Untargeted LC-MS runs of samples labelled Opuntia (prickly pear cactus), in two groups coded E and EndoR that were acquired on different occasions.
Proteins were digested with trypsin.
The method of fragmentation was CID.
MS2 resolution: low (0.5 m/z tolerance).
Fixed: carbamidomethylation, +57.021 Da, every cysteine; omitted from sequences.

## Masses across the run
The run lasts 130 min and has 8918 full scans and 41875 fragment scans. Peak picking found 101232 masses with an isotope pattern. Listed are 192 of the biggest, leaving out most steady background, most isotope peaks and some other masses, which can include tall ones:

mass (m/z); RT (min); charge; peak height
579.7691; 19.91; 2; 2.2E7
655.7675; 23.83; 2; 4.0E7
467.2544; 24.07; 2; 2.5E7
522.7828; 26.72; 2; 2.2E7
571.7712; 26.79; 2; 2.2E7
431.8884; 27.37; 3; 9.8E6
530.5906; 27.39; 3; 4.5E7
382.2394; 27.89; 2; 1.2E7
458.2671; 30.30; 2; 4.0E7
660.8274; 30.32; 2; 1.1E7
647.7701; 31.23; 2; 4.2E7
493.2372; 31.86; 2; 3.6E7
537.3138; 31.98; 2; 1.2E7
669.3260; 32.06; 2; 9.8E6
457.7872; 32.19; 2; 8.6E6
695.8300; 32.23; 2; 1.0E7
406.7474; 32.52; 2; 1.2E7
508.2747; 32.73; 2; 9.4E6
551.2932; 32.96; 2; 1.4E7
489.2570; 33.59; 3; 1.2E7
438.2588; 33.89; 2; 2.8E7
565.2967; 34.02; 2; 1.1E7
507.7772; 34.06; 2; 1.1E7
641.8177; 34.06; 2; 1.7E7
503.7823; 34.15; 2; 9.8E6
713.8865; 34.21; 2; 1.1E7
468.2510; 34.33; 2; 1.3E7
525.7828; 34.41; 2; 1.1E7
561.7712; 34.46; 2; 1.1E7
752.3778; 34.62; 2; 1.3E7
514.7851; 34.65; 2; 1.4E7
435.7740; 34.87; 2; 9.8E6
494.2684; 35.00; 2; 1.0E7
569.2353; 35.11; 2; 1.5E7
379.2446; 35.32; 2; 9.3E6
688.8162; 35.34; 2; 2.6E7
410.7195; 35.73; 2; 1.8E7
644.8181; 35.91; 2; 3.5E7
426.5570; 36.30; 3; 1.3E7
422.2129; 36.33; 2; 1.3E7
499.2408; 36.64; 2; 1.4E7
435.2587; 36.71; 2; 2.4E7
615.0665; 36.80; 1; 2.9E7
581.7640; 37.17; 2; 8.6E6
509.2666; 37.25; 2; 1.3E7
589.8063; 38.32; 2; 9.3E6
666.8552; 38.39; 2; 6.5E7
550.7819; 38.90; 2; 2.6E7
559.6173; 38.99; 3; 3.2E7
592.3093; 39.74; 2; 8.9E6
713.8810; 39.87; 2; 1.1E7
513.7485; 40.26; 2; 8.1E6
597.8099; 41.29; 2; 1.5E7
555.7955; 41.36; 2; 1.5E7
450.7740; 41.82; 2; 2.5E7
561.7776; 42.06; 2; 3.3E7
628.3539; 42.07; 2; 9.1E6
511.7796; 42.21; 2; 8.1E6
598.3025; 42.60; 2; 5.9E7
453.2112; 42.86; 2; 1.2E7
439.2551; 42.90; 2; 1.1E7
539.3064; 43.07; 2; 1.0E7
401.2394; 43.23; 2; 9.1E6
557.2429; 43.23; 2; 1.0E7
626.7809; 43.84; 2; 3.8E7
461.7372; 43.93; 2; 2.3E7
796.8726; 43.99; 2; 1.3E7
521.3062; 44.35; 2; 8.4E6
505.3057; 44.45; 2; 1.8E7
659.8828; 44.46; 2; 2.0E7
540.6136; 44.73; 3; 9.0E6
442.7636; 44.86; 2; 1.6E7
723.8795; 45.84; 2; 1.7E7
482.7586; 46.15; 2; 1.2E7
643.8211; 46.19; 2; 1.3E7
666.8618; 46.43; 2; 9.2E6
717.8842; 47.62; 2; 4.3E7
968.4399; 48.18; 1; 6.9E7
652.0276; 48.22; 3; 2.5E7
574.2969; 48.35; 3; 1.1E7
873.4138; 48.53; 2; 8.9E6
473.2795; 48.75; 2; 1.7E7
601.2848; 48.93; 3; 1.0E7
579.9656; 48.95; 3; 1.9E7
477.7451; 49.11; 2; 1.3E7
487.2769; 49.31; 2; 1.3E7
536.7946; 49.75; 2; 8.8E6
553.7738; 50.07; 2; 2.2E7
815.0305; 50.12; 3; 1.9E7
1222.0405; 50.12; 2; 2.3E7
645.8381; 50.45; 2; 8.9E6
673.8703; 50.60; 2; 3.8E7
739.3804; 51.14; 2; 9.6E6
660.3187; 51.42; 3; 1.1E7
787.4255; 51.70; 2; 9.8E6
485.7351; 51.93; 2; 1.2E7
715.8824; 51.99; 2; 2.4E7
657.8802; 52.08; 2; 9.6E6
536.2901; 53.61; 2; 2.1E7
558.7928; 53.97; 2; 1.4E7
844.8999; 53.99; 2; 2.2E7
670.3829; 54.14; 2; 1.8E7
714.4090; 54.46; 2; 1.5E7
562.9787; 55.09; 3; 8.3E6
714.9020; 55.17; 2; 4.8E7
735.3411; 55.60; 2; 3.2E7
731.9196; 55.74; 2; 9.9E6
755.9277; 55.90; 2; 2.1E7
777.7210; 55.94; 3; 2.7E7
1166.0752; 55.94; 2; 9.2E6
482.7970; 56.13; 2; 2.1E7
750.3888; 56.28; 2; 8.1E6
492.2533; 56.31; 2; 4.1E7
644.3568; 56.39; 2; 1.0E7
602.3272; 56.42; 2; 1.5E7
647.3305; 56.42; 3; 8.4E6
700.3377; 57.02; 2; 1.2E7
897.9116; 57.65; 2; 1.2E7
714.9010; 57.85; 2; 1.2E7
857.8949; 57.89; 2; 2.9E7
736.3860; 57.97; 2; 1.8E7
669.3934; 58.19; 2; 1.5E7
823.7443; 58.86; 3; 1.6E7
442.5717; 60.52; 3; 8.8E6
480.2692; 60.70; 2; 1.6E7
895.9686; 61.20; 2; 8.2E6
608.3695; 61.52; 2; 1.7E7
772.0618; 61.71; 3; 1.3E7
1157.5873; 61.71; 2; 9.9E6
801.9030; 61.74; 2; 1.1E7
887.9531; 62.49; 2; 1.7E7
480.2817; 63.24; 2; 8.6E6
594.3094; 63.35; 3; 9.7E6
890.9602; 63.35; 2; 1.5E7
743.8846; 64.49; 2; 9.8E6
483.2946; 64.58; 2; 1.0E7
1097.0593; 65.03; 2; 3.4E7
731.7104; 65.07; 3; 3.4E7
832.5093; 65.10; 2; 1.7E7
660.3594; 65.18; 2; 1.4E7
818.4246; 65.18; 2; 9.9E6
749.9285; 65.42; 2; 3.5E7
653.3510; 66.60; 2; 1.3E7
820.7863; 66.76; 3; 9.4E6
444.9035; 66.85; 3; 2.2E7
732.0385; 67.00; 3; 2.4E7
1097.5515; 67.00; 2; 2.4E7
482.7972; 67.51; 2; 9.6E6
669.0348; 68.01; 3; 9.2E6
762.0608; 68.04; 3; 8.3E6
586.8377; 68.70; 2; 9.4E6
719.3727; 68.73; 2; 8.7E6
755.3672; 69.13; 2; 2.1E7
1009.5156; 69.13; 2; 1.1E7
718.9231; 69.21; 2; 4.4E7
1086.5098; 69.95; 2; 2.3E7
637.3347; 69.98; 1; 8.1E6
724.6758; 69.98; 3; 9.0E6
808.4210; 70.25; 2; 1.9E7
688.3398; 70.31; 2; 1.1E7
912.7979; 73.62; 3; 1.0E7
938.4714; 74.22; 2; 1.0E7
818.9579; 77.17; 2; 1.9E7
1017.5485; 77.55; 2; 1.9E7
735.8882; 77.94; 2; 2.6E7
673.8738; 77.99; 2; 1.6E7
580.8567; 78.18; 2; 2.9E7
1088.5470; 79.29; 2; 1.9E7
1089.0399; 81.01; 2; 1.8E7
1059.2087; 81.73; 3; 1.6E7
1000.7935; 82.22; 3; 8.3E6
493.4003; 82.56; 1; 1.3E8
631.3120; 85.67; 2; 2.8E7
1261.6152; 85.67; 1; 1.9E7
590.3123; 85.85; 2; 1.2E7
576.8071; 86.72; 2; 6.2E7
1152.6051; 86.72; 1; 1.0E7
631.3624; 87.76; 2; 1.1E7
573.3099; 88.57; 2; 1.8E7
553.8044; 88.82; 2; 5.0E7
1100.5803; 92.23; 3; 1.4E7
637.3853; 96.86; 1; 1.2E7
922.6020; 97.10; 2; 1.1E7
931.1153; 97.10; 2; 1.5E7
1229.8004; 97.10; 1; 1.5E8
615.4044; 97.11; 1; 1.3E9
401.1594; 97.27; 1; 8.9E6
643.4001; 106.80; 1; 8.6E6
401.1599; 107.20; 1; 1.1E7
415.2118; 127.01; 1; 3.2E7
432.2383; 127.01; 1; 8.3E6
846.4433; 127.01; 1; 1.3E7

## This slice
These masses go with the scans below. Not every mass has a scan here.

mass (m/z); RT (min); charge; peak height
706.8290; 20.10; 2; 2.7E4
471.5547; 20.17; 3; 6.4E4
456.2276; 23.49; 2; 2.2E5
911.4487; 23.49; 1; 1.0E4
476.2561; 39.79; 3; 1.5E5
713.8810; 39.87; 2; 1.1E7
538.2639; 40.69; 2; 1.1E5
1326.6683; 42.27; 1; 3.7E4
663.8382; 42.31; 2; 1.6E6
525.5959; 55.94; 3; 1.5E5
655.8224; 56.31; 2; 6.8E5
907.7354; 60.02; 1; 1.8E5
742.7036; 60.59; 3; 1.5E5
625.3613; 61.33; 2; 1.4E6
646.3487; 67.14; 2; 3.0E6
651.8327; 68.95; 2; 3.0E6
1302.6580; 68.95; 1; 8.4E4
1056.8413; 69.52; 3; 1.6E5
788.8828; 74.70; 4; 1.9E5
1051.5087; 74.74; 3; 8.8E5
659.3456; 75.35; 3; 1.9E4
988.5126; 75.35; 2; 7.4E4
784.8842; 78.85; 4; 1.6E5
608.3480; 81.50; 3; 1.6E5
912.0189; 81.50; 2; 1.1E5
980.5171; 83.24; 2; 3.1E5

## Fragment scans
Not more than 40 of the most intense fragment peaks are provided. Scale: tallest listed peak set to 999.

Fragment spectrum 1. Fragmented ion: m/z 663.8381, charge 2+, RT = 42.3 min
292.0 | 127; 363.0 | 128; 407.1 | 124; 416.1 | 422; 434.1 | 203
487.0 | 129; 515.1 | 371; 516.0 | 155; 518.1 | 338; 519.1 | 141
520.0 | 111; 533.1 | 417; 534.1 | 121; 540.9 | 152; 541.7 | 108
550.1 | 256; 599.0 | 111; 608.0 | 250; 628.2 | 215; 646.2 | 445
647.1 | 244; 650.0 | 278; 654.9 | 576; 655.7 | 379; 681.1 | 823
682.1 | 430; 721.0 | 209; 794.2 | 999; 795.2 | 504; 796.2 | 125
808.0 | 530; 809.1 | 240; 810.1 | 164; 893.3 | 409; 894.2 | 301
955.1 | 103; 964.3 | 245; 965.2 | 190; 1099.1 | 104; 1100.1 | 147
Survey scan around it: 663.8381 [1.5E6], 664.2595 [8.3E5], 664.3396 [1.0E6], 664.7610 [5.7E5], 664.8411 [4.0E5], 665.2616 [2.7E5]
Candidates:
#1 SFGAAVIYNQEK 0.99
Annotation:
292.0 | 127 [b3]; 363.0 | 128 [b4]; 407.1 | 124 [unassigned]; 416.1 | 422 [b5-H2O]; 434.1 | 203 [b5]
487.0 | 129 [unassigned]; 515.1 | 371 [unassigned]; 516.0 | 155 [unassigned]; 518.1 | 338 [y4]; 519.1 | 141 [y4 iso1]
520.0 | 111 [unassigned]; 533.1 | 417 [b6]; 534.1 | 121 [b6 iso1]; 540.9 | 152 [unassigned]; 541.7 | 108 [unassigned]
550.1 | 256 [unassigned]; 599.0 | 111 [unassigned]; 608.0 | 250 [unassigned]; 628.2 | 215 [b7-H2O]; 646.2 | 445 [b7]
647.1 | 244 [b7 iso1]; 650.0 | 278 [unassigned]; 654.9 | 576 [prec-H2O 2+]; 655.7 | 379 [unassigned]; 681.1 | 823 [y5]
682.1 | 430 [y5 iso1]; 721.0 | 209 [unassigned]; 794.2 | 999 [y6]; 795.2 | 504 [y6 iso1]; 796.2 | 125 [unassigned]
808.0 | 530 [unassigned]; 809.1 | 240 [unassigned]; 810.1 | 164 [unassigned]; 893.3 | 409 [y7]; 894.2 | 301 [y7 iso1]
955.1 | 103 [unassigned]; 964.3 | 245 [y8]; 965.2 | 190 [y8 iso1]; 1099.1 | 104 [unassigned]; 1100.1 | 147 [unassigned]

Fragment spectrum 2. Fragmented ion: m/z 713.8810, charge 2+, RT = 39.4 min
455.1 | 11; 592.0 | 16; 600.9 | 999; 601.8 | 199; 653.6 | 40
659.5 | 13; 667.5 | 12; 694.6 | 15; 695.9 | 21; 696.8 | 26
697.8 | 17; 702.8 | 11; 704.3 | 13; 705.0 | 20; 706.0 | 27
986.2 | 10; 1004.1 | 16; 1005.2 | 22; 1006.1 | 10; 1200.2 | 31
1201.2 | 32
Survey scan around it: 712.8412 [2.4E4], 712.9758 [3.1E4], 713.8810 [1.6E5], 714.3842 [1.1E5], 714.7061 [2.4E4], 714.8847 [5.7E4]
Candidates:
#1 IIPVDETQNEIR 0.90
Annotation:
455.1 | 11 [unassigned]; 592.0 | 16 [unassigned]; 600.9 | 999 [y10 2+]; 601.8 | 199 [unassigned]; 653.6 | 40 [unassigned]
659.5 | 13 [unassigned]; 667.5 | 12 [unassigned]; 694.6 | 15 [unassigned]; 695.9 | 21 [unassigned]; 696.8 | 26 [unassigned]
697.8 | 17 [unassigned]; 702.8 | 11 [unassigned]; 704.3 | 13 [unassigned]; 705.0 | 20 [prec-H2O 2+]; 706.0 | 27 [unassigned]
986.2 | 10 [unassigned]; 1004.1 | 16 [unassigned]; 1005.2 | 22 [unassigned]; 1006.1 | 10 [unassigned]; 1200.2 | 31 [unassigned]
1201.2 | 32 [unassigned]

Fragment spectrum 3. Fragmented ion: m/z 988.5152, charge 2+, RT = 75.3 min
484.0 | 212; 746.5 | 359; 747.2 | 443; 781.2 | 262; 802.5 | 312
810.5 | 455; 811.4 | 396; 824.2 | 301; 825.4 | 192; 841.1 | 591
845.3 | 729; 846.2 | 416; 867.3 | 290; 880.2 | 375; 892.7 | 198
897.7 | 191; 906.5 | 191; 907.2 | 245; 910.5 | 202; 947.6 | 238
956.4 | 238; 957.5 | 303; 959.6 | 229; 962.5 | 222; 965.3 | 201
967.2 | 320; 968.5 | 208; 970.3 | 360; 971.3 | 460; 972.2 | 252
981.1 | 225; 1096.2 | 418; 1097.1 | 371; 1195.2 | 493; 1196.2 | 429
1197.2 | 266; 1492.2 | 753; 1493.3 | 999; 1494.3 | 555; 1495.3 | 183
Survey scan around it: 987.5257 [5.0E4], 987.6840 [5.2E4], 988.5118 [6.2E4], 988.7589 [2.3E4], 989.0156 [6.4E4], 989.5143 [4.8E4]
Candidates:
#1 EIIQPTVVDPASFM[+15.9949]VWK 0.90
Annotation:
484.0 | 212 [b4]; 746.5 | 359 [unassigned]; 747.2 | 443 [unassigned]; 781.2 | 262 [b7]; 802.5 | 312 [unassigned]
810.5 | 455 [y14 2+]; 811.4 | 396 [unassigned]; 824.2 | 301 [unassigned]; 825.4 | 192 [unassigned]; 841.1 | 591 [unassigned]
845.3 | 729 [unassigned]; 846.2 | 416 [unassigned]; 867.3 | 290 [y15 2+ or y7-NH3]; 880.2 | 375 [b8]; 892.7 | 198 [unassigned]
897.7 | 191 [unassigned]; 906.5 | 191 [unassigned]; 907.2 | 245 [unassigned]; 910.5 | 202 [unassigned]; 947.6 | 238 [unassigned]
956.4 | 238 [unassigned]; 957.5 | 303 [unassigned]; 959.6 | 229 [unassigned]; 962.5 | 222 [unassigned]; 965.3 | 201 [unassigned]
967.2 | 320 [unassigned]; 968.5 | 208 [unassigned]; 970.3 | 360 [unassigned]; 971.3 | 460 [unassigned]; 972.2 | 252 [unassigned]
981.1 | 225 [y8]; 1096.2 | 418 [y9]; 1097.1 | 371 [unassigned]; 1195.2 | 493 [y10]; 1196.2 | 429 [y10 iso1]
1197.2 | 266 [unassigned]; 1492.2 | 753 [unassigned]; 1493.3 | 999 [unassigned]; 1494.3 | 555 [unassigned]; 1495.3 | 183 [unassigned]

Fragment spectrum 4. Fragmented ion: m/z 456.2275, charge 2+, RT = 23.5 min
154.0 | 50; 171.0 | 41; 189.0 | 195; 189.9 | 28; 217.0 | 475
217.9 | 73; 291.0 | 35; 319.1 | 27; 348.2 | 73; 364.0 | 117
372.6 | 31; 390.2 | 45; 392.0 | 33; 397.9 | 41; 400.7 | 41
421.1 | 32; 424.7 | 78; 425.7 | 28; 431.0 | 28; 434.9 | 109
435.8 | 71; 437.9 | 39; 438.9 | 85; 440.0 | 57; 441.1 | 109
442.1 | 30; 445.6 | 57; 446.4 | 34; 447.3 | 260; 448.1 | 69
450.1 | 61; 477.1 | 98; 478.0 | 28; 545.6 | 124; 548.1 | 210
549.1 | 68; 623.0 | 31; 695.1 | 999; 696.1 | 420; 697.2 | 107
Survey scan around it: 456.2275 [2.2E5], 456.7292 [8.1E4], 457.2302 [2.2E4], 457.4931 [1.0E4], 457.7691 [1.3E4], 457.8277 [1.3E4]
Candidates:
#1 SEFASVGSK 0.99
Annotation:
154.0 | 50 [unassigned]; 171.0 | 41 [unassigned]; 189.0 | 195 [a2]; 189.9 | 28 [unassigned]; 217.0 | 475 [b2]
217.9 | 73 [unassigned]; 291.0 | 35 [y3]; 319.1 | 27 [unassigned]; 348.2 | 73 [unassigned]; 364.0 | 117 [b3]
372.6 | 31 [unassigned]; 390.2 | 45 [y4]; 392.0 | 33 [unassigned]; 397.9 | 41 [unassigned]; 400.7 | 41 [unassigned]
421.1 | 32 [unassigned]; 424.7 | 78 [unassigned]; 425.7 | 28 [unassigned]; 431.0 | 28 [unassigned]; 434.9 | 109 [b4]
435.8 | 71 [unassigned]; 437.9 | 39 [unassigned]; 438.9 | 85 [unassigned]; 440.0 | 57 [unassigned]; 441.1 | 109 [unassigned]
442.1 | 30 [unassigned]; 445.6 | 57 [unassigned]; 446.4 | 34 [unassigned]; 447.3 | 260 [prec-H2O 2+]; 448.1 | 69 [unassigned]
450.1 | 61 [unassigned]; 477.1 | 98 [y5]; 478.0 | 28 [y5 iso1]; 545.6 | 124 [unassigned]; 548.1 | 210 [y6]
549.1 | 68 [y6 iso1]; 623.0 | 31 [unassigned]; 695.1 | 999 [y7]; 696.1 | 420 [y7 iso1]; 697.2 | 107 [unassigned]

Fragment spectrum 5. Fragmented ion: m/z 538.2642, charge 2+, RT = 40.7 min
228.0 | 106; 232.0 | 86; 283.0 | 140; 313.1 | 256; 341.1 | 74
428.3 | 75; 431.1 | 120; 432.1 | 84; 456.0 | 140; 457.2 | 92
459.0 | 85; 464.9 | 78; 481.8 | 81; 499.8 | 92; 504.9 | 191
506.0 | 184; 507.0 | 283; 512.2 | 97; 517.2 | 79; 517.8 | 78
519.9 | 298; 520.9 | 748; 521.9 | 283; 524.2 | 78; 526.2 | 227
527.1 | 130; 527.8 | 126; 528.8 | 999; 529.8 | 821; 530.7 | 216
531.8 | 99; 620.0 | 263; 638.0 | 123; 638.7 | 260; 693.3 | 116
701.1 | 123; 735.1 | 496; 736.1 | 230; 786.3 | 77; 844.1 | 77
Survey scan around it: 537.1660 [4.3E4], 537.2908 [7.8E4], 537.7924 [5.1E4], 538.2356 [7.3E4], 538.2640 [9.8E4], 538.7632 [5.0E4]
Candidates:
#1 LGGIDLCDGR 0.95
Annotation:
228.0 | 106 [b3]; 232.0 | 86 [y2]; 283.0 | 140 [unassigned]; 313.1 | 256 [a4]; 341.1 | 74 [b4]
428.3 | 75 [unassigned]; 431.1 | 120 [unassigned]; 432.1 | 84 [unassigned]; 456.0 | 140 [b5]; 457.2 | 92 [unassigned]
459.0 | 85 [unassigned]; 464.9 | 78 [unassigned]; 481.8 | 81 [y9 2+]; 499.8 | 92 [unassigned]; 504.9 | 191 [unassigned]
506.0 | 184 [unassigned]; 507.0 | 283 [y4]; 512.2 | 97 [unassigned]; 517.2 | 79 [unassigned]; 517.8 | 78 [unassigned]
519.9 | 298 [unassigned]; 520.9 | 748 [unassigned]; 521.9 | 283 [unassigned]; 524.2 | 78 [unassigned]; 526.2 | 227 [unassigned]
527.1 | 130 [unassigned]; 527.8 | 126 [unassigned]; 528.8 | 999 [prec-H2O 2+]; 529.8 | 821 [unassigned]; 530.7 | 216 [unassigned]
531.8 | 99 [unassigned]; 620.0 | 263 [y5]; 638.0 | 123 [unassigned]; 638.7 | 260 [unassigned]; 693.3 | 116 [unassigned]
701.1 | 123 [a7]; 735.1 | 496 [y6]; 736.1 | 230 [y6 iso1]; 786.3 | 77 [unassigned]; 844.1 | 77 [b8]

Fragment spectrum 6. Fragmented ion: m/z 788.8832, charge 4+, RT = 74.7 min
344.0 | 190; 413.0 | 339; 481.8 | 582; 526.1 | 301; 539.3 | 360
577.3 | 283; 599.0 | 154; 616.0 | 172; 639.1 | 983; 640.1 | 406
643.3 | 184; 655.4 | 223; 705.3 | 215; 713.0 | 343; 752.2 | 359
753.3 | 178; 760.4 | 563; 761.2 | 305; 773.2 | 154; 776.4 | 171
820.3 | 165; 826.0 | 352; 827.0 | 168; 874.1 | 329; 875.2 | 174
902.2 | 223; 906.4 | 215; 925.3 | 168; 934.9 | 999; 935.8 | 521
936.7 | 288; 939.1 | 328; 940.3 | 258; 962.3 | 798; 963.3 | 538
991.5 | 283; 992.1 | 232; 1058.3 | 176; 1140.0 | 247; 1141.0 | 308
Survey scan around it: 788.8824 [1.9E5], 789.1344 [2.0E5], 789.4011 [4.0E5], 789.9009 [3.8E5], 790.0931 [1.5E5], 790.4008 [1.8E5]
Candidates:
#1 CPEVLFQPSLIGMEAAGIHETTYNSIM[+15.9949]K 0.60
#2 CPEVLFQPSIIGMEAAGIHETTYNSIM[+15.9949]K 0.25
I/L variants: identical fragment masses.
Annotation (best match):
344.0 | 190 [unassigned]; 413.0 | 339 [unassigned]; 481.8 | 582 [unassigned]; 526.1 | 301 [unassigned]; 539.3 | 360 [unassigned]
577.3 | 283 [unassigned]; 599.0 | 154 [unassigned]; 616.0 | 172 [unassigned]; 639.1 | 983 [unassigned]; 640.1 | 406 [unassigned]
643.3 | 184 [unassigned]; 655.4 | 223 [unassigned]; 705.3 | 215 [y12 2+]; 713.0 | 343 [unassigned]; 752.2 | 359 [unassigned]
753.3 | 178 [unassigned]; 760.4 | 563 [y21 3+]; 761.2 | 305 [unassigned]; 773.2 | 154 [unassigned]; 776.4 | 171 [y14 2+]
820.3 | 165 [unassigned]; 826.0 | 352 [unassigned]; 827.0 | 168 [unassigned]; 874.1 | 329 [unassigned]; 875.2 | 174 [unassigned]
902.2 | 223 [unassigned]; 906.4 | 215 [y16 2+]; 925.3 | 168 [unassigned]; 934.9 | 999 [y17 2+]; 935.8 | 521 [unassigned]
936.7 | 288 [unassigned]; 939.1 | 328 [unassigned]; 940.3 | 258 [unassigned]; 962.3 | 798 [unassigned]; 963.3 | 538 [unassigned]
991.5 | 283 [y18 2+]; 992.1 | 232 [unassigned]; 1058.3 | 176 [b9]; 1140.0 | 247 [y21 2+]; 1141.0 | 308 [b21 2+]

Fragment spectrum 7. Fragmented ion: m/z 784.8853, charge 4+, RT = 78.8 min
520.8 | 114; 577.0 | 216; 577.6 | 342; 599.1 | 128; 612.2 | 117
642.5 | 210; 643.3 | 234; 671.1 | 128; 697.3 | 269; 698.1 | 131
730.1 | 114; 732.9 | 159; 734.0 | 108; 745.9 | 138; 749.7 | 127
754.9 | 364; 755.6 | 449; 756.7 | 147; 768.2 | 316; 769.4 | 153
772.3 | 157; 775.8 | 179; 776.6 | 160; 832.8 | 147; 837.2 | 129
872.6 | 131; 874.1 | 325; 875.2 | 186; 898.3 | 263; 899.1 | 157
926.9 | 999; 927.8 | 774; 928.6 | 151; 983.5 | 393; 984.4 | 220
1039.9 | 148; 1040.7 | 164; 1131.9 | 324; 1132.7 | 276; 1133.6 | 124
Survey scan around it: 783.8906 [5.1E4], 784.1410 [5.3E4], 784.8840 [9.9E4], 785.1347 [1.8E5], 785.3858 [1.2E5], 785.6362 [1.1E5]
Candidates:
#1 CPEVLFQPSLIGMEAAGIHETTYNSIMK 0.65
#2 CPEVLFQPSIIGMEAAGIHETTYNSIMK 0.25
I/L variants: identical fragment masses.
Annotation (best match):
520.8 | 114 [unassigned]; 577.0 | 216 [unassigned]; 577.6 | 342 [unassigned]; 599.1 | 128 [b5]; 612.2 | 117 [y10 2+ or y17-H2O 3+]
642.5 | 210 [unassigned]; 643.3 | 234 [unassigned]; 671.1 | 128 [unassigned]; 697.3 | 269 [y12 2+]; 698.1 | 131 [unassigned]
730.1 | 114 [unassigned]; 732.9 | 159 [y13 2+]; 734.0 | 108 [unassigned]; 745.9 | 138 [unassigned]; 749.7 | 127 [unassigned]
754.9 | 364 [y6 or y21 3+]; 755.6 | 449 [unassigned]; 756.7 | 147 [unassigned]; 768.2 | 316 [y14 2+]; 769.4 | 153 [unassigned]
772.3 | 157 [unassigned]; 775.8 | 179 [unassigned]; 776.6 | 160 [unassigned]; 832.8 | 147 [y15 2+]; 837.2 | 129 [b15 2+]
872.6 | 131 [b16 2+]; 874.1 | 325 [b7]; 875.2 | 186 [b7 iso1]; 898.3 | 263 [y16 2+]; 899.1 | 157 [unassigned]
926.9 | 999 [y17 2+]; 927.8 | 774 [unassigned]; 928.6 | 151 [unassigned]; 983.5 | 393 [y18 2+]; 984.4 | 220 [unassigned]
1039.9 | 148 [y19 2+]; 1040.7 | 164 [unassigned]; 1131.9 | 324 [y21 2+]; 1132.7 | 276 [unassigned]; 1133.6 | 124 [unassigned]

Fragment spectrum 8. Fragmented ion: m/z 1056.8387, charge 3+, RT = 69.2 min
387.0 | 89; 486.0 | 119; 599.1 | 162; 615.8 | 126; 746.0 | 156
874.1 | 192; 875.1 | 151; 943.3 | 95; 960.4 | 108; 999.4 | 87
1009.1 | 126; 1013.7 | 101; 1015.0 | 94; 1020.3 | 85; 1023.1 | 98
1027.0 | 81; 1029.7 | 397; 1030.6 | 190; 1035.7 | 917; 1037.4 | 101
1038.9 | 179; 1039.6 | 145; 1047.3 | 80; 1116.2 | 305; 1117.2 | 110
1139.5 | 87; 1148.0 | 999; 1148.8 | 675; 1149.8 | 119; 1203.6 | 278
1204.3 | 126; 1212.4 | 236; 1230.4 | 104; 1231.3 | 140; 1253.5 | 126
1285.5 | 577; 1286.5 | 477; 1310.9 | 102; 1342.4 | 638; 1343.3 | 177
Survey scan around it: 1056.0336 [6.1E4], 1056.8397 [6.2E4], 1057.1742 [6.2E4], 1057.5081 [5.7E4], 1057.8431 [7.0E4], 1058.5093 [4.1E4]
Candidates:
#1 CPEVLFQPSLIGM[+15.9949]EAAGIHETTYNSIM[+15.9949]K 0.65
#2 CPEVLFQPSIIGM[+15.9949]EAAGIHETTYNSIM[+15.9949]K 0.25
I/L variants: identical fragment masses.
Annotation (best match):
387.0 | 89 [b3]; 486.0 | 119 [b4]; 599.1 | 162 [b5]; 615.8 | 126 [unassigned]; 746.0 | 156 [b6]
874.1 | 192 [b7]; 875.1 | 151 [unassigned]; 943.3 | 95 [y17 2+ or a8]; 960.4 | 108 [unassigned]; 999.4 | 87 [y18 2+]
1009.1 | 126 [unassigned]; 1013.7 | 101 [unassigned]; 1015.0 | 94 [unassigned]; 1020.3 | 85 [unassigned]; 1023.1 | 98 [unassigned]
1027.0 | 81 [unassigned]; 1029.7 | 397 [unassigned]; 1030.6 | 190 [unassigned]; 1035.7 | 917 [unassigned]; 1037.4 | 101 [unassigned]
1038.9 | 179 [unassigned]; 1039.6 | 145 [unassigned]; 1047.3 | 80 [unassigned]; 1116.2 | 305 [unassigned]; 1117.2 | 110 [unassigned]
1139.5 | 87 [unassigned]; 1148.0 | 999 [y21 2+]; 1148.8 | 675 [unassigned]; 1149.8 | 119 [unassigned]; 1203.6 | 278 [unassigned]
1204.3 | 126 [unassigned]; 1212.4 | 236 [y22 2+]; 1230.4 | 104 [unassigned]; 1231.3 | 140 [unassigned]; 1253.5 | 126 [unassigned]
1285.5 | 577 [y23 2+]; 1286.5 | 477 [unassigned]; 1310.9 | 102 [unassigned]; 1342.4 | 638 [y24 2+]; 1343.3 | 177 [unassigned]

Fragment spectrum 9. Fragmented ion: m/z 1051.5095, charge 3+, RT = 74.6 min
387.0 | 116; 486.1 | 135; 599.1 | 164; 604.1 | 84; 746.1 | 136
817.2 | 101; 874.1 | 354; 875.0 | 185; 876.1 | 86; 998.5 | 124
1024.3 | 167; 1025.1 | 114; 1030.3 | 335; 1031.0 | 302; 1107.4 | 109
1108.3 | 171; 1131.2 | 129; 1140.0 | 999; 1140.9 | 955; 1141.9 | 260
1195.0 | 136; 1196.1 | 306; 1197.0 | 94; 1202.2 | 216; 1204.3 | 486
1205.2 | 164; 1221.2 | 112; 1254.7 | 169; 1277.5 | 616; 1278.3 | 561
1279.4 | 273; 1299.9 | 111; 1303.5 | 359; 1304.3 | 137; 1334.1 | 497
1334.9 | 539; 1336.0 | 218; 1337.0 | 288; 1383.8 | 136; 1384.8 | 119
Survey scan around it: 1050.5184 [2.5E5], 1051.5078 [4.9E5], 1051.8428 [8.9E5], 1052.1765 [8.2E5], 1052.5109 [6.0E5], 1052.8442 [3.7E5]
Candidates:
#1 CPEVLFQPSLIGMEAAGIHETTYNSIM[+15.9949]K 0.35
#2 CPEVLFQPSIIGMEAAGIHETTYNSIM[+15.9949]K 0.15
#3 CPEVLFQPSIIGM[+15.9949]EAAGIHETTYNSIMK 0.10
Annotation (best match):
387.0 | 116 [b3]; 486.1 | 135 [b4]; 599.1 | 164 [b5]; 604.1 | 84 [unassigned]; 746.1 | 136 [b6]
817.2 | 101 [unassigned]; 874.1 | 354 [b7]; 875.0 | 185 [b7 iso1]; 876.1 | 86 [unassigned]; 998.5 | 124 [unassigned]
1024.3 | 167 [unassigned]; 1025.1 | 114 [unassigned]; 1030.3 | 335 [unassigned]; 1031.0 | 302 [unassigned]; 1107.4 | 109 [unassigned]
1108.3 | 171 [unassigned]; 1131.2 | 129 [unassigned]; 1140.0 | 999 [y21 2+]; 1140.9 | 955 [unassigned]; 1141.9 | 260 [unassigned]
1195.0 | 136 [y22-H2O 2+]; 1196.1 | 306 [unassigned]; 1197.0 | 94 [unassigned]; 1202.2 | 216 [unassigned]; 1204.3 | 486 [y22 2+]
1205.2 | 164 [unassigned]; 1221.2 | 112 [y10-H2O]; 1254.7 | 169 [unassigned]; 1277.5 | 616 [y23 2+]; 1278.3 | 561 [unassigned]
1279.4 | 273 [unassigned]; 1299.9 | 111 [unassigned]; 1303.5 | 359 [unassigned]; 1304.3 | 137 [unassigned]; 1334.1 | 497 [y24 2+]
1334.9 | 539 [unassigned]; 1336.0 | 218 [unassigned]; 1337.0 | 288 [unassigned]; 1383.8 | 136 [y25 2+]; 1384.8 | 119 [unassigned]

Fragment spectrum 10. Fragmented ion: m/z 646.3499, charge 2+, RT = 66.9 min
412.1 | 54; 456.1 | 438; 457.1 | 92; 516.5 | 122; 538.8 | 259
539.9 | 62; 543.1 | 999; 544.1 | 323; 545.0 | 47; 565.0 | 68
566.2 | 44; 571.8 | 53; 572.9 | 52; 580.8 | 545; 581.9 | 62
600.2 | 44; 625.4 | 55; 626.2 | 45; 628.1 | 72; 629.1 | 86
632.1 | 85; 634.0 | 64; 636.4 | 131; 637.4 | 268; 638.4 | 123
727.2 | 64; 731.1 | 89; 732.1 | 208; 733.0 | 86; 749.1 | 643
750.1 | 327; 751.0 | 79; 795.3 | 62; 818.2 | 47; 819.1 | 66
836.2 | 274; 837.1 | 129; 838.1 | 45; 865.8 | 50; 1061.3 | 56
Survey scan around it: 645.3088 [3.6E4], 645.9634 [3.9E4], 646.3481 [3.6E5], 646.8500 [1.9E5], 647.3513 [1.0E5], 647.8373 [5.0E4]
Candidates:
#1 TSVYNALSPQVL 0.80
Annotation:
412.1 | 54 [unassigned]; 456.1 | 438 [y4]; 457.1 | 92 [y4 iso1]; 516.5 | 122 [unassigned]; 538.8 | 259 [unassigned]
539.9 | 62 [unassigned]; 543.1 | 999 [y5]; 544.1 | 323 [y5 iso1]; 545.0 | 47 [unassigned]; 565.0 | 68 [b5]
566.2 | 44 [unassigned]; 571.8 | 53 [unassigned]; 572.9 | 52 [unassigned]; 580.8 | 545 [unassigned]; 581.9 | 62 [unassigned]
600.2 | 44 [unassigned]; 625.4 | 55 [unassigned]; 626.2 | 45 [unassigned]; 628.1 | 72 [unassigned]; 629.1 | 86 [unassigned]
632.1 | 85 [unassigned]; 634.0 | 64 [unassigned]; 636.4 | 131 [unassigned]; 637.4 | 268 [prec-H2O 2+]; 638.4 | 123 [unassigned]
727.2 | 64 [y7]; 731.1 | 89 [b7-H2O]; 732.1 | 208 [b7-NH3]; 733.0 | 86 [b7-NH3 iso1]; 749.1 | 643 [b7]
750.1 | 327 [b7 iso1]; 751.0 | 79 [unassigned]; 795.3 | 62 [unassigned]; 818.2 | 47 [b8-H2O]; 819.1 | 66 [b8-NH3]
836.2 | 274 [b8]; 837.1 | 129 [b8 iso1]; 838.1 | 45 [unassigned]; 865.8 | 50 [unassigned]; 1061.3 | 56 [b10]

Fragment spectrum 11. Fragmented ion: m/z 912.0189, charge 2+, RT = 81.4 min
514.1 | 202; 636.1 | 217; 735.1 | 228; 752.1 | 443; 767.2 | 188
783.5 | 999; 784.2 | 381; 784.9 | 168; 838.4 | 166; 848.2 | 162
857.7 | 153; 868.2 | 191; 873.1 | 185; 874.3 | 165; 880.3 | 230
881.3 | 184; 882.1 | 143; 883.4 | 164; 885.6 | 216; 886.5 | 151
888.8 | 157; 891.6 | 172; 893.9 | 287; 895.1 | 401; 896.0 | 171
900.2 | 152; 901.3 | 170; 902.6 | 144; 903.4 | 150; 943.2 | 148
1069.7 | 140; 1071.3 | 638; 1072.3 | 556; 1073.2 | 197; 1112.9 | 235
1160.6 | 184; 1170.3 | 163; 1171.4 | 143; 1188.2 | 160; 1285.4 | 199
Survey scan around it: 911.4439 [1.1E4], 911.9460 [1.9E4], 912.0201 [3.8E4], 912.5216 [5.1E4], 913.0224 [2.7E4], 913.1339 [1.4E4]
Candidates:
#1 AGEPLANVGATVQLLIEK 0.90
Annotation:
514.1 | 202 [unassigned]; 636.1 | 217 [b7-NH3]; 735.1 | 228 [b8-NH3 or y14 2+]; 752.1 | 443 [b8]; 767.2 | 188 [unassigned]
783.5 | 999 [y15 2+]; 784.2 | 381 [unassigned]; 784.9 | 168 [unassigned]; 838.4 | 166 [unassigned]; 848.2 | 162 [unassigned]
857.7 | 153 [unassigned]; 868.2 | 191 [unassigned]; 873.1 | 185 [unassigned]; 874.3 | 165 [unassigned]; 880.3 | 230 [b10]
881.3 | 184 [unassigned]; 882.1 | 143 [unassigned]; 883.4 | 164 [unassigned]; 885.6 | 216 [unassigned]; 886.5 | 151 [unassigned]
888.8 | 157 [unassigned]; 891.6 | 172 [unassigned]; 893.9 | 287 [unassigned]; 895.1 | 401 [unassigned]; 896.0 | 171 [unassigned]
900.2 | 152 [unassigned]; 901.3 | 170 [unassigned]; 902.6 | 144 [unassigned]; 903.4 | 150 [unassigned]; 943.2 | 148 [y8]
1069.7 | 140 [unassigned]; 1071.3 | 638 [y10]; 1072.3 | 556 [unassigned]; 1073.2 | 197 [unassigned]; 1112.9 | 235 [unassigned]
1160.6 | 184 [unassigned]; 1170.3 | 163 [y11]; 1171.4 | 143 [y11 iso1]; 1188.2 | 160 [unassigned]; 1285.4 | 199 [unassigned]

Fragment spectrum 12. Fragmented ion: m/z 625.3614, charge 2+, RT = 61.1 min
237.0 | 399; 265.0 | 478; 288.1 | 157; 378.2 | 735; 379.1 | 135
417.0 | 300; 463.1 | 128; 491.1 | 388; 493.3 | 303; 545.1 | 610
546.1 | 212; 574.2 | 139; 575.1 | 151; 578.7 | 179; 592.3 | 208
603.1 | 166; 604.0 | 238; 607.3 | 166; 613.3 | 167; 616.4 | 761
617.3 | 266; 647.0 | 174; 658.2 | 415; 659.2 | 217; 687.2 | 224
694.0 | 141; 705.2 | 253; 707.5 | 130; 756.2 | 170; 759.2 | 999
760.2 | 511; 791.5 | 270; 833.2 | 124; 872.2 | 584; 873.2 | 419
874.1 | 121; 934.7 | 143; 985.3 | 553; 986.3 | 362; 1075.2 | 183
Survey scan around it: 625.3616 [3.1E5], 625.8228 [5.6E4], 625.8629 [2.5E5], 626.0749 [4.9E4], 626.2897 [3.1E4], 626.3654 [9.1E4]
Candidates:
#1 TYLLTLQEIR 0.99
Annotation:
237.0 | 399 [a2]; 265.0 | 478 [b2]; 288.1 | 157 [y2]; 378.2 | 735 [b3]; 379.1 | 135 [b3 iso1]
417.0 | 300 [y3]; 463.1 | 128 [a4]; 491.1 | 388 [b4]; 493.3 | 303 [y8 2+]; 545.1 | 610 [y4]
546.1 | 212 [y4 iso1]; 574.2 | 139 [b5-H2O]; 575.1 | 151 [unassigned]; 578.7 | 179 [unassigned]; 592.3 | 208 [b5]
603.1 | 166 [unassigned]; 604.0 | 238 [unassigned]; 607.3 | 166 [unassigned]; 613.3 | 167 [unassigned]; 616.4 | 761 [prec-H2O 2+]
617.3 | 266 [unassigned]; 647.0 | 174 [unassigned]; 658.2 | 415 [y5]; 659.2 | 217 [y5 iso1]; 687.2 | 224 [b6-H2O]
694.0 | 141 [unassigned]; 705.2 | 253 [b6]; 707.5 | 130 [unassigned]; 756.2 | 170 [unassigned]; 759.2 | 999 [y6]
760.2 | 511 [y6 iso1]; 791.5 | 270 [unassigned]; 833.2 | 124 [b7]; 872.2 | 584 [y7]; 873.2 | 419 [y7 iso1]
874.1 | 121 [unassigned]; 934.7 | 143 [unassigned]; 985.3 | 553 [y8]; 986.3 | 362 [y8 iso1]; 1075.2 | 183 [b9]

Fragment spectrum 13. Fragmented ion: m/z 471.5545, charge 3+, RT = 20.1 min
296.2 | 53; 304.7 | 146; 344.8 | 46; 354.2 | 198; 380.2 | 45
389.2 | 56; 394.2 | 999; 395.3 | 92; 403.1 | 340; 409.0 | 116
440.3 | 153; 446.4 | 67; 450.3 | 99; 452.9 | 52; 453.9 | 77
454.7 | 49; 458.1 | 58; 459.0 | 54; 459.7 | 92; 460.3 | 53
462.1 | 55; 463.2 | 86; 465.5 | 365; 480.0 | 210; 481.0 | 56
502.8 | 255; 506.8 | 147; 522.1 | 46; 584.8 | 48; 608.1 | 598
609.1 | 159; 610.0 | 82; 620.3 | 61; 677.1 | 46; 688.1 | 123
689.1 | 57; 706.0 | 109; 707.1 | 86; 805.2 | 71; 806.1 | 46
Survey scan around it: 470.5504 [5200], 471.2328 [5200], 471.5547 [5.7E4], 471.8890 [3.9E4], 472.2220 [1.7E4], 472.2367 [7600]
Candidates:
#1 RYSDPSVQADM[+15.9949]K 0.90
Annotation:
296.2 | 53 [unassigned]; 304.7 | 146 [y5 2+]; 344.8 | 46 [unassigned]; 354.2 | 198 [y6 2+]; 380.2 | 45 [unassigned]
389.2 | 56 [unassigned]; 394.2 | 999 [b7-H2O 2+]; 395.3 | 92 [unassigned]; 403.1 | 340 [b7 2+]; 409.0 | 116 [y3]
440.3 | 153 [unassigned]; 446.4 | 67 [unassigned]; 450.3 | 99 [unassigned]; 452.9 | 52 [unassigned]; 453.9 | 77 [unassigned]
454.7 | 49 [unassigned]; 458.1 | 58 [b8-H2O 2+]; 459.0 | 54 [unassigned]; 459.7 | 92 [unassigned]; 460.3 | 53 [unassigned]
462.1 | 55 [y4-H2O]; 463.2 | 86 [unassigned]; 465.5 | 365 [prec-H2O 3+]; 480.0 | 210 [y4]; 481.0 | 56 [y4 iso1]
502.8 | 255 [b9 2+]; 506.8 | 147 [unassigned]; 522.1 | 46 [b4]; 584.8 | 48 [unassigned]; 608.1 | 598 [y5]
609.1 | 159 [y5 iso1]; 610.0 | 82 [unassigned]; 620.3 | 61 [unassigned]; 677.1 | 46 [unassigned]; 688.1 | 123 [unassigned]
689.1 | 57 [unassigned]; 706.0 | 109 [b6]; 707.1 | 86 [unassigned]; 805.2 | 71 [b7]; 806.1 | 46 [b7 iso1]

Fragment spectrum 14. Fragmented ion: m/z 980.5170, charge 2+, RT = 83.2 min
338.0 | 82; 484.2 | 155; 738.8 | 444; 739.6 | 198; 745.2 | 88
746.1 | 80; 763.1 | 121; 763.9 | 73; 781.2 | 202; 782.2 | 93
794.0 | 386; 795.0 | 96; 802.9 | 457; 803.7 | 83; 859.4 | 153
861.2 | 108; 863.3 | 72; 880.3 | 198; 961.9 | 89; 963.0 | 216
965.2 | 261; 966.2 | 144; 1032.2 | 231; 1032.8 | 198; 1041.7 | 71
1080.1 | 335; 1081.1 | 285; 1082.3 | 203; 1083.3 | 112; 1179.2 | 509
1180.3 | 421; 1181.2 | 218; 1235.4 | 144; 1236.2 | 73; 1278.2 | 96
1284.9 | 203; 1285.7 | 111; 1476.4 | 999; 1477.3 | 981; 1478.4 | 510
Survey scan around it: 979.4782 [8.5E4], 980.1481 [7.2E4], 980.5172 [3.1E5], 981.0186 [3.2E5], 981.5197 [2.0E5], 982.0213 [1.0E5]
Compared with scan 3, this peptide measures about 16.00 Da lighter. Shared peaks include that scan's b4, b7 and b8. Shifted by that mass, divided by the ion's charge: that scan's y8 to 965.2, y9 to 1080.1, y10 to 1179.2, y14 2+ to 802.9.
Candidates:
#1 EIIQPTVVDPASFMVWK 0.90
Annotation:
338.0 | 82 [b3-H2O]; 484.2 | 155 [b4]; 738.8 | 444 [y13 2+]; 739.6 | 198 [unassigned]; 745.2 | 88 [unassigned]
746.1 | 80 [unassigned]; 763.1 | 121 [b7-H2O]; 763.9 | 73 [b7-H2O iso1]; 781.2 | 202 [b7]; 782.2 | 93 [b7 iso1]
794.0 | 386 [unassigned]; 795.0 | 96 [unassigned]; 802.9 | 457 [y14 2+]; 803.7 | 83 [unassigned]; 859.4 | 153 [y15 2+]
861.2 | 108 [unassigned]; 863.3 | 72 [b8-NH3]; 880.3 | 198 [b8]; 961.9 | 89 [unassigned]; 963.0 | 216 [unassigned]
965.2 | 261 [y8]; 966.2 | 144 [y8 iso1]; 1032.2 | 231 [unassigned]; 1032.8 | 198 [unassigned]; 1041.7 | 71 [unassigned]
1080.1 | 335 [y9]; 1081.1 | 285 [y9 iso1]; 1082.3 | 203 [unassigned]; 1083.3 | 112 [unassigned]; 1179.2 | 509 [y10]
1180.3 | 421 [y10 iso1]; 1181.2 | 218 [unassigned]; 1235.4 | 144 [unassigned]; 1236.2 | 73 [unassigned]; 1278.2 | 96 [y11]
1284.9 | 203 [unassigned]; 1285.7 | 111 [unassigned]; 1476.4 | 999 [y13]; 1477.3 | 981 [y13 iso1]; 1478.4 | 510 [unassigned]

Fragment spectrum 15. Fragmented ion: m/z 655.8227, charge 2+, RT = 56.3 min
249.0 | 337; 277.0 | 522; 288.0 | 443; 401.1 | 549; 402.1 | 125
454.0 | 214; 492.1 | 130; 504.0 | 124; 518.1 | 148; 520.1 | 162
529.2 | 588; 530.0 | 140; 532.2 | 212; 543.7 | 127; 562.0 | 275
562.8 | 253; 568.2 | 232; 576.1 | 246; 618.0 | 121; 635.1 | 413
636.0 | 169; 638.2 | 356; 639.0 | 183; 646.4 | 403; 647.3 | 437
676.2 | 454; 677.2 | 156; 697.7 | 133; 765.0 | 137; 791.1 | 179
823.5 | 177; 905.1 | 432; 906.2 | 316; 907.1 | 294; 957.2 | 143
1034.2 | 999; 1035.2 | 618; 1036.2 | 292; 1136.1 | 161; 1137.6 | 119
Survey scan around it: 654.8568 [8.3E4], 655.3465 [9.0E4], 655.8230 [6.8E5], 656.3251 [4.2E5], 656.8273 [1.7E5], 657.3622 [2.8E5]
Candidates:
#1 FEENDFQILR 0.99
Annotation:
249.0 | 337 [a2]; 277.0 | 522 [b2]; 288.0 | 443 [y2]; 401.1 | 549 [y3]; 402.1 | 125 [y3 iso1]
454.0 | 214 [unassigned]; 492.1 | 130 [a4]; 504.0 | 124 [unassigned]; 518.1 | 148 [unassigned]; 520.1 | 162 [b4]
529.2 | 588 [y4]; 530.0 | 140 [y4 iso1]; 532.2 | 212 [unassigned]; 543.7 | 127 [unassigned]; 562.0 | 275 [unassigned]
562.8 | 253 [unassigned]; 568.2 | 232 [unassigned]; 576.1 | 246 [unassigned]; 618.0 | 121 [b5-NH3]; 635.1 | 413 [b5]
636.0 | 169 [b5 iso1]; 638.2 | 356 [unassigned]; 639.0 | 183 [unassigned]; 646.4 | 403 [prec-H2O 2+]; 647.3 | 437 [unassigned]
676.2 | 454 [y5]; 677.2 | 156 [y5 iso1]; 697.7 | 133 [unassigned]; 765.0 | 137 [b6-NH3]; 791.1 | 179 [y6]
823.5 | 177 [unassigned]; 905.1 | 432 [y7]; 906.2 | 316 [y7 iso1]; 907.1 | 294 [unassigned]; 957.2 | 143 [unassigned]
1034.2 | 999 [y8]; 1035.2 | 618 [y8 iso1]; 1036.2 | 292 [unassigned]; 1136.1 | 161 [b9]; 1137.6 | 119 [unassigned]

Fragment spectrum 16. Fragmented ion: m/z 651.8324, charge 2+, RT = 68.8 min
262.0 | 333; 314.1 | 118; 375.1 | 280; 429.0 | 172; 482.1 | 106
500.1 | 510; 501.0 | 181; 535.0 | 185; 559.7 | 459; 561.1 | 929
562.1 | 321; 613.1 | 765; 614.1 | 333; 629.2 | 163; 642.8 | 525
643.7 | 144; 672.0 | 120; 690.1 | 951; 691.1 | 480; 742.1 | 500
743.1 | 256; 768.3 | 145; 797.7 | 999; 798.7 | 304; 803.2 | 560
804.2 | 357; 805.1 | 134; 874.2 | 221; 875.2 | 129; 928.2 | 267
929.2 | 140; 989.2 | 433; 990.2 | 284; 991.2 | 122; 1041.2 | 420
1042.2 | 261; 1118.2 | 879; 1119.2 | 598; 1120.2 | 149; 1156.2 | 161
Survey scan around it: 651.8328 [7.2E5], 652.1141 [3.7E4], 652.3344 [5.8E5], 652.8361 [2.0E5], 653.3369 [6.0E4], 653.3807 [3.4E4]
Candidates:
#1 AIEDAIEWLDK 0.99
Annotation:
262.0 | 333 [y2]; 314.1 | 118 [b3]; 375.1 | 280 [y3]; 429.0 | 172 [b4]; 482.1 | 106 [unassigned]
500.1 | 510 [b5]; 501.0 | 181 [b5 iso1]; 535.0 | 185 [unassigned]; 559.7 | 459 [y9 2+]; 561.1 | 929 [y4]
562.1 | 321 [y4 iso1]; 613.1 | 765 [b6]; 614.1 | 333 [b6 iso1]; 629.2 | 163 [unassigned]; 642.8 | 525 [prec-H2O 2+]
643.7 | 144 [unassigned]; 672.0 | 120 [y5-H2O]; 690.1 | 951 [y5]; 691.1 | 480 [y5 iso1]; 742.1 | 500 [b7]
743.1 | 256 [b7 iso1]; 768.3 | 145 [unassigned]; 797.7 | 999 [unassigned]; 798.7 | 304 [unassigned]; 803.2 | 560 [y6]
804.2 | 357 [y6 iso1]; 805.1 | 134 [unassigned]; 874.2 | 221 [y7]; 875.2 | 129 [y7 iso1]; 928.2 | 267 [b8]
929.2 | 140 [b8 iso1]; 989.2 | 433 [y8]; 990.2 | 284 [y8 iso1]; 991.2 | 122 [unassigned]; 1041.2 | 420 [b9]
1042.2 | 261 [b9 iso1]; 1118.2 | 879 [y9]; 1119.2 | 598 [y9 iso1]; 1120.2 | 149 [unassigned]; 1156.2 | 161 [unassigned]

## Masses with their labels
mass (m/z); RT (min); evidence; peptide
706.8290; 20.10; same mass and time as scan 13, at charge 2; RYSDPSVQADM[+15.9949]K
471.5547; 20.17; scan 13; RYSDPSVQADM[+15.9949]K
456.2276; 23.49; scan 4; SEFASVGSK
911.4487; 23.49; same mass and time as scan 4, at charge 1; SEFASVGSK
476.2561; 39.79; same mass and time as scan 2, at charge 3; IIPVDETQNEIR
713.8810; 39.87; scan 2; IIPVDETQNEIR
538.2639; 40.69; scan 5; LGGIDLCDGR
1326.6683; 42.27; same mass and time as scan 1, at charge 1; SFGAAVIYNQEK
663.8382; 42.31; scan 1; SFGAAVIYNQEK
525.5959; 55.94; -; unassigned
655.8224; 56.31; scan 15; FEENDFQILR
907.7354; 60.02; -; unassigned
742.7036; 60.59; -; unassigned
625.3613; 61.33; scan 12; TYLLTLQEIR
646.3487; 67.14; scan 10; TSVYNALSPQVL (uncertain)
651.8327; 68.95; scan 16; AIEDAIEWLDK
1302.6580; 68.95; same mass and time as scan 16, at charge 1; AIEDAIEWLDK
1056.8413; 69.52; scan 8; CPEVLFQPSLIGM[+15.9949]EAAGIHETTYNSIM[+15.9949]K (I or L uncertain)
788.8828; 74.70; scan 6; CPEVLFQPSLIGMEAAGIHETTYNSIM[+15.9949]K (I or L uncertain)
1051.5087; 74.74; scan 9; CPEVLFQPSLIGMEAAGIHETTYNSIM[+15.9949]K (only a guess)
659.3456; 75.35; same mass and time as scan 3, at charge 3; EIIQPTVVDPASFM[+15.9949]VWK
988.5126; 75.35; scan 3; EIIQPTVVDPASFM[+15.9949]VWK
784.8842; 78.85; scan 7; CPEVLFQPSLIGMEAAGIHETTYNSIMK (I or L uncertain)
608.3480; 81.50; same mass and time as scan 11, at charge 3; AGEPLANVGATVQLLIEK
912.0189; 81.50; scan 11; AGEPLANVGATVQLLIEK
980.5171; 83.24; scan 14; EIIQPTVVDPASFMVWK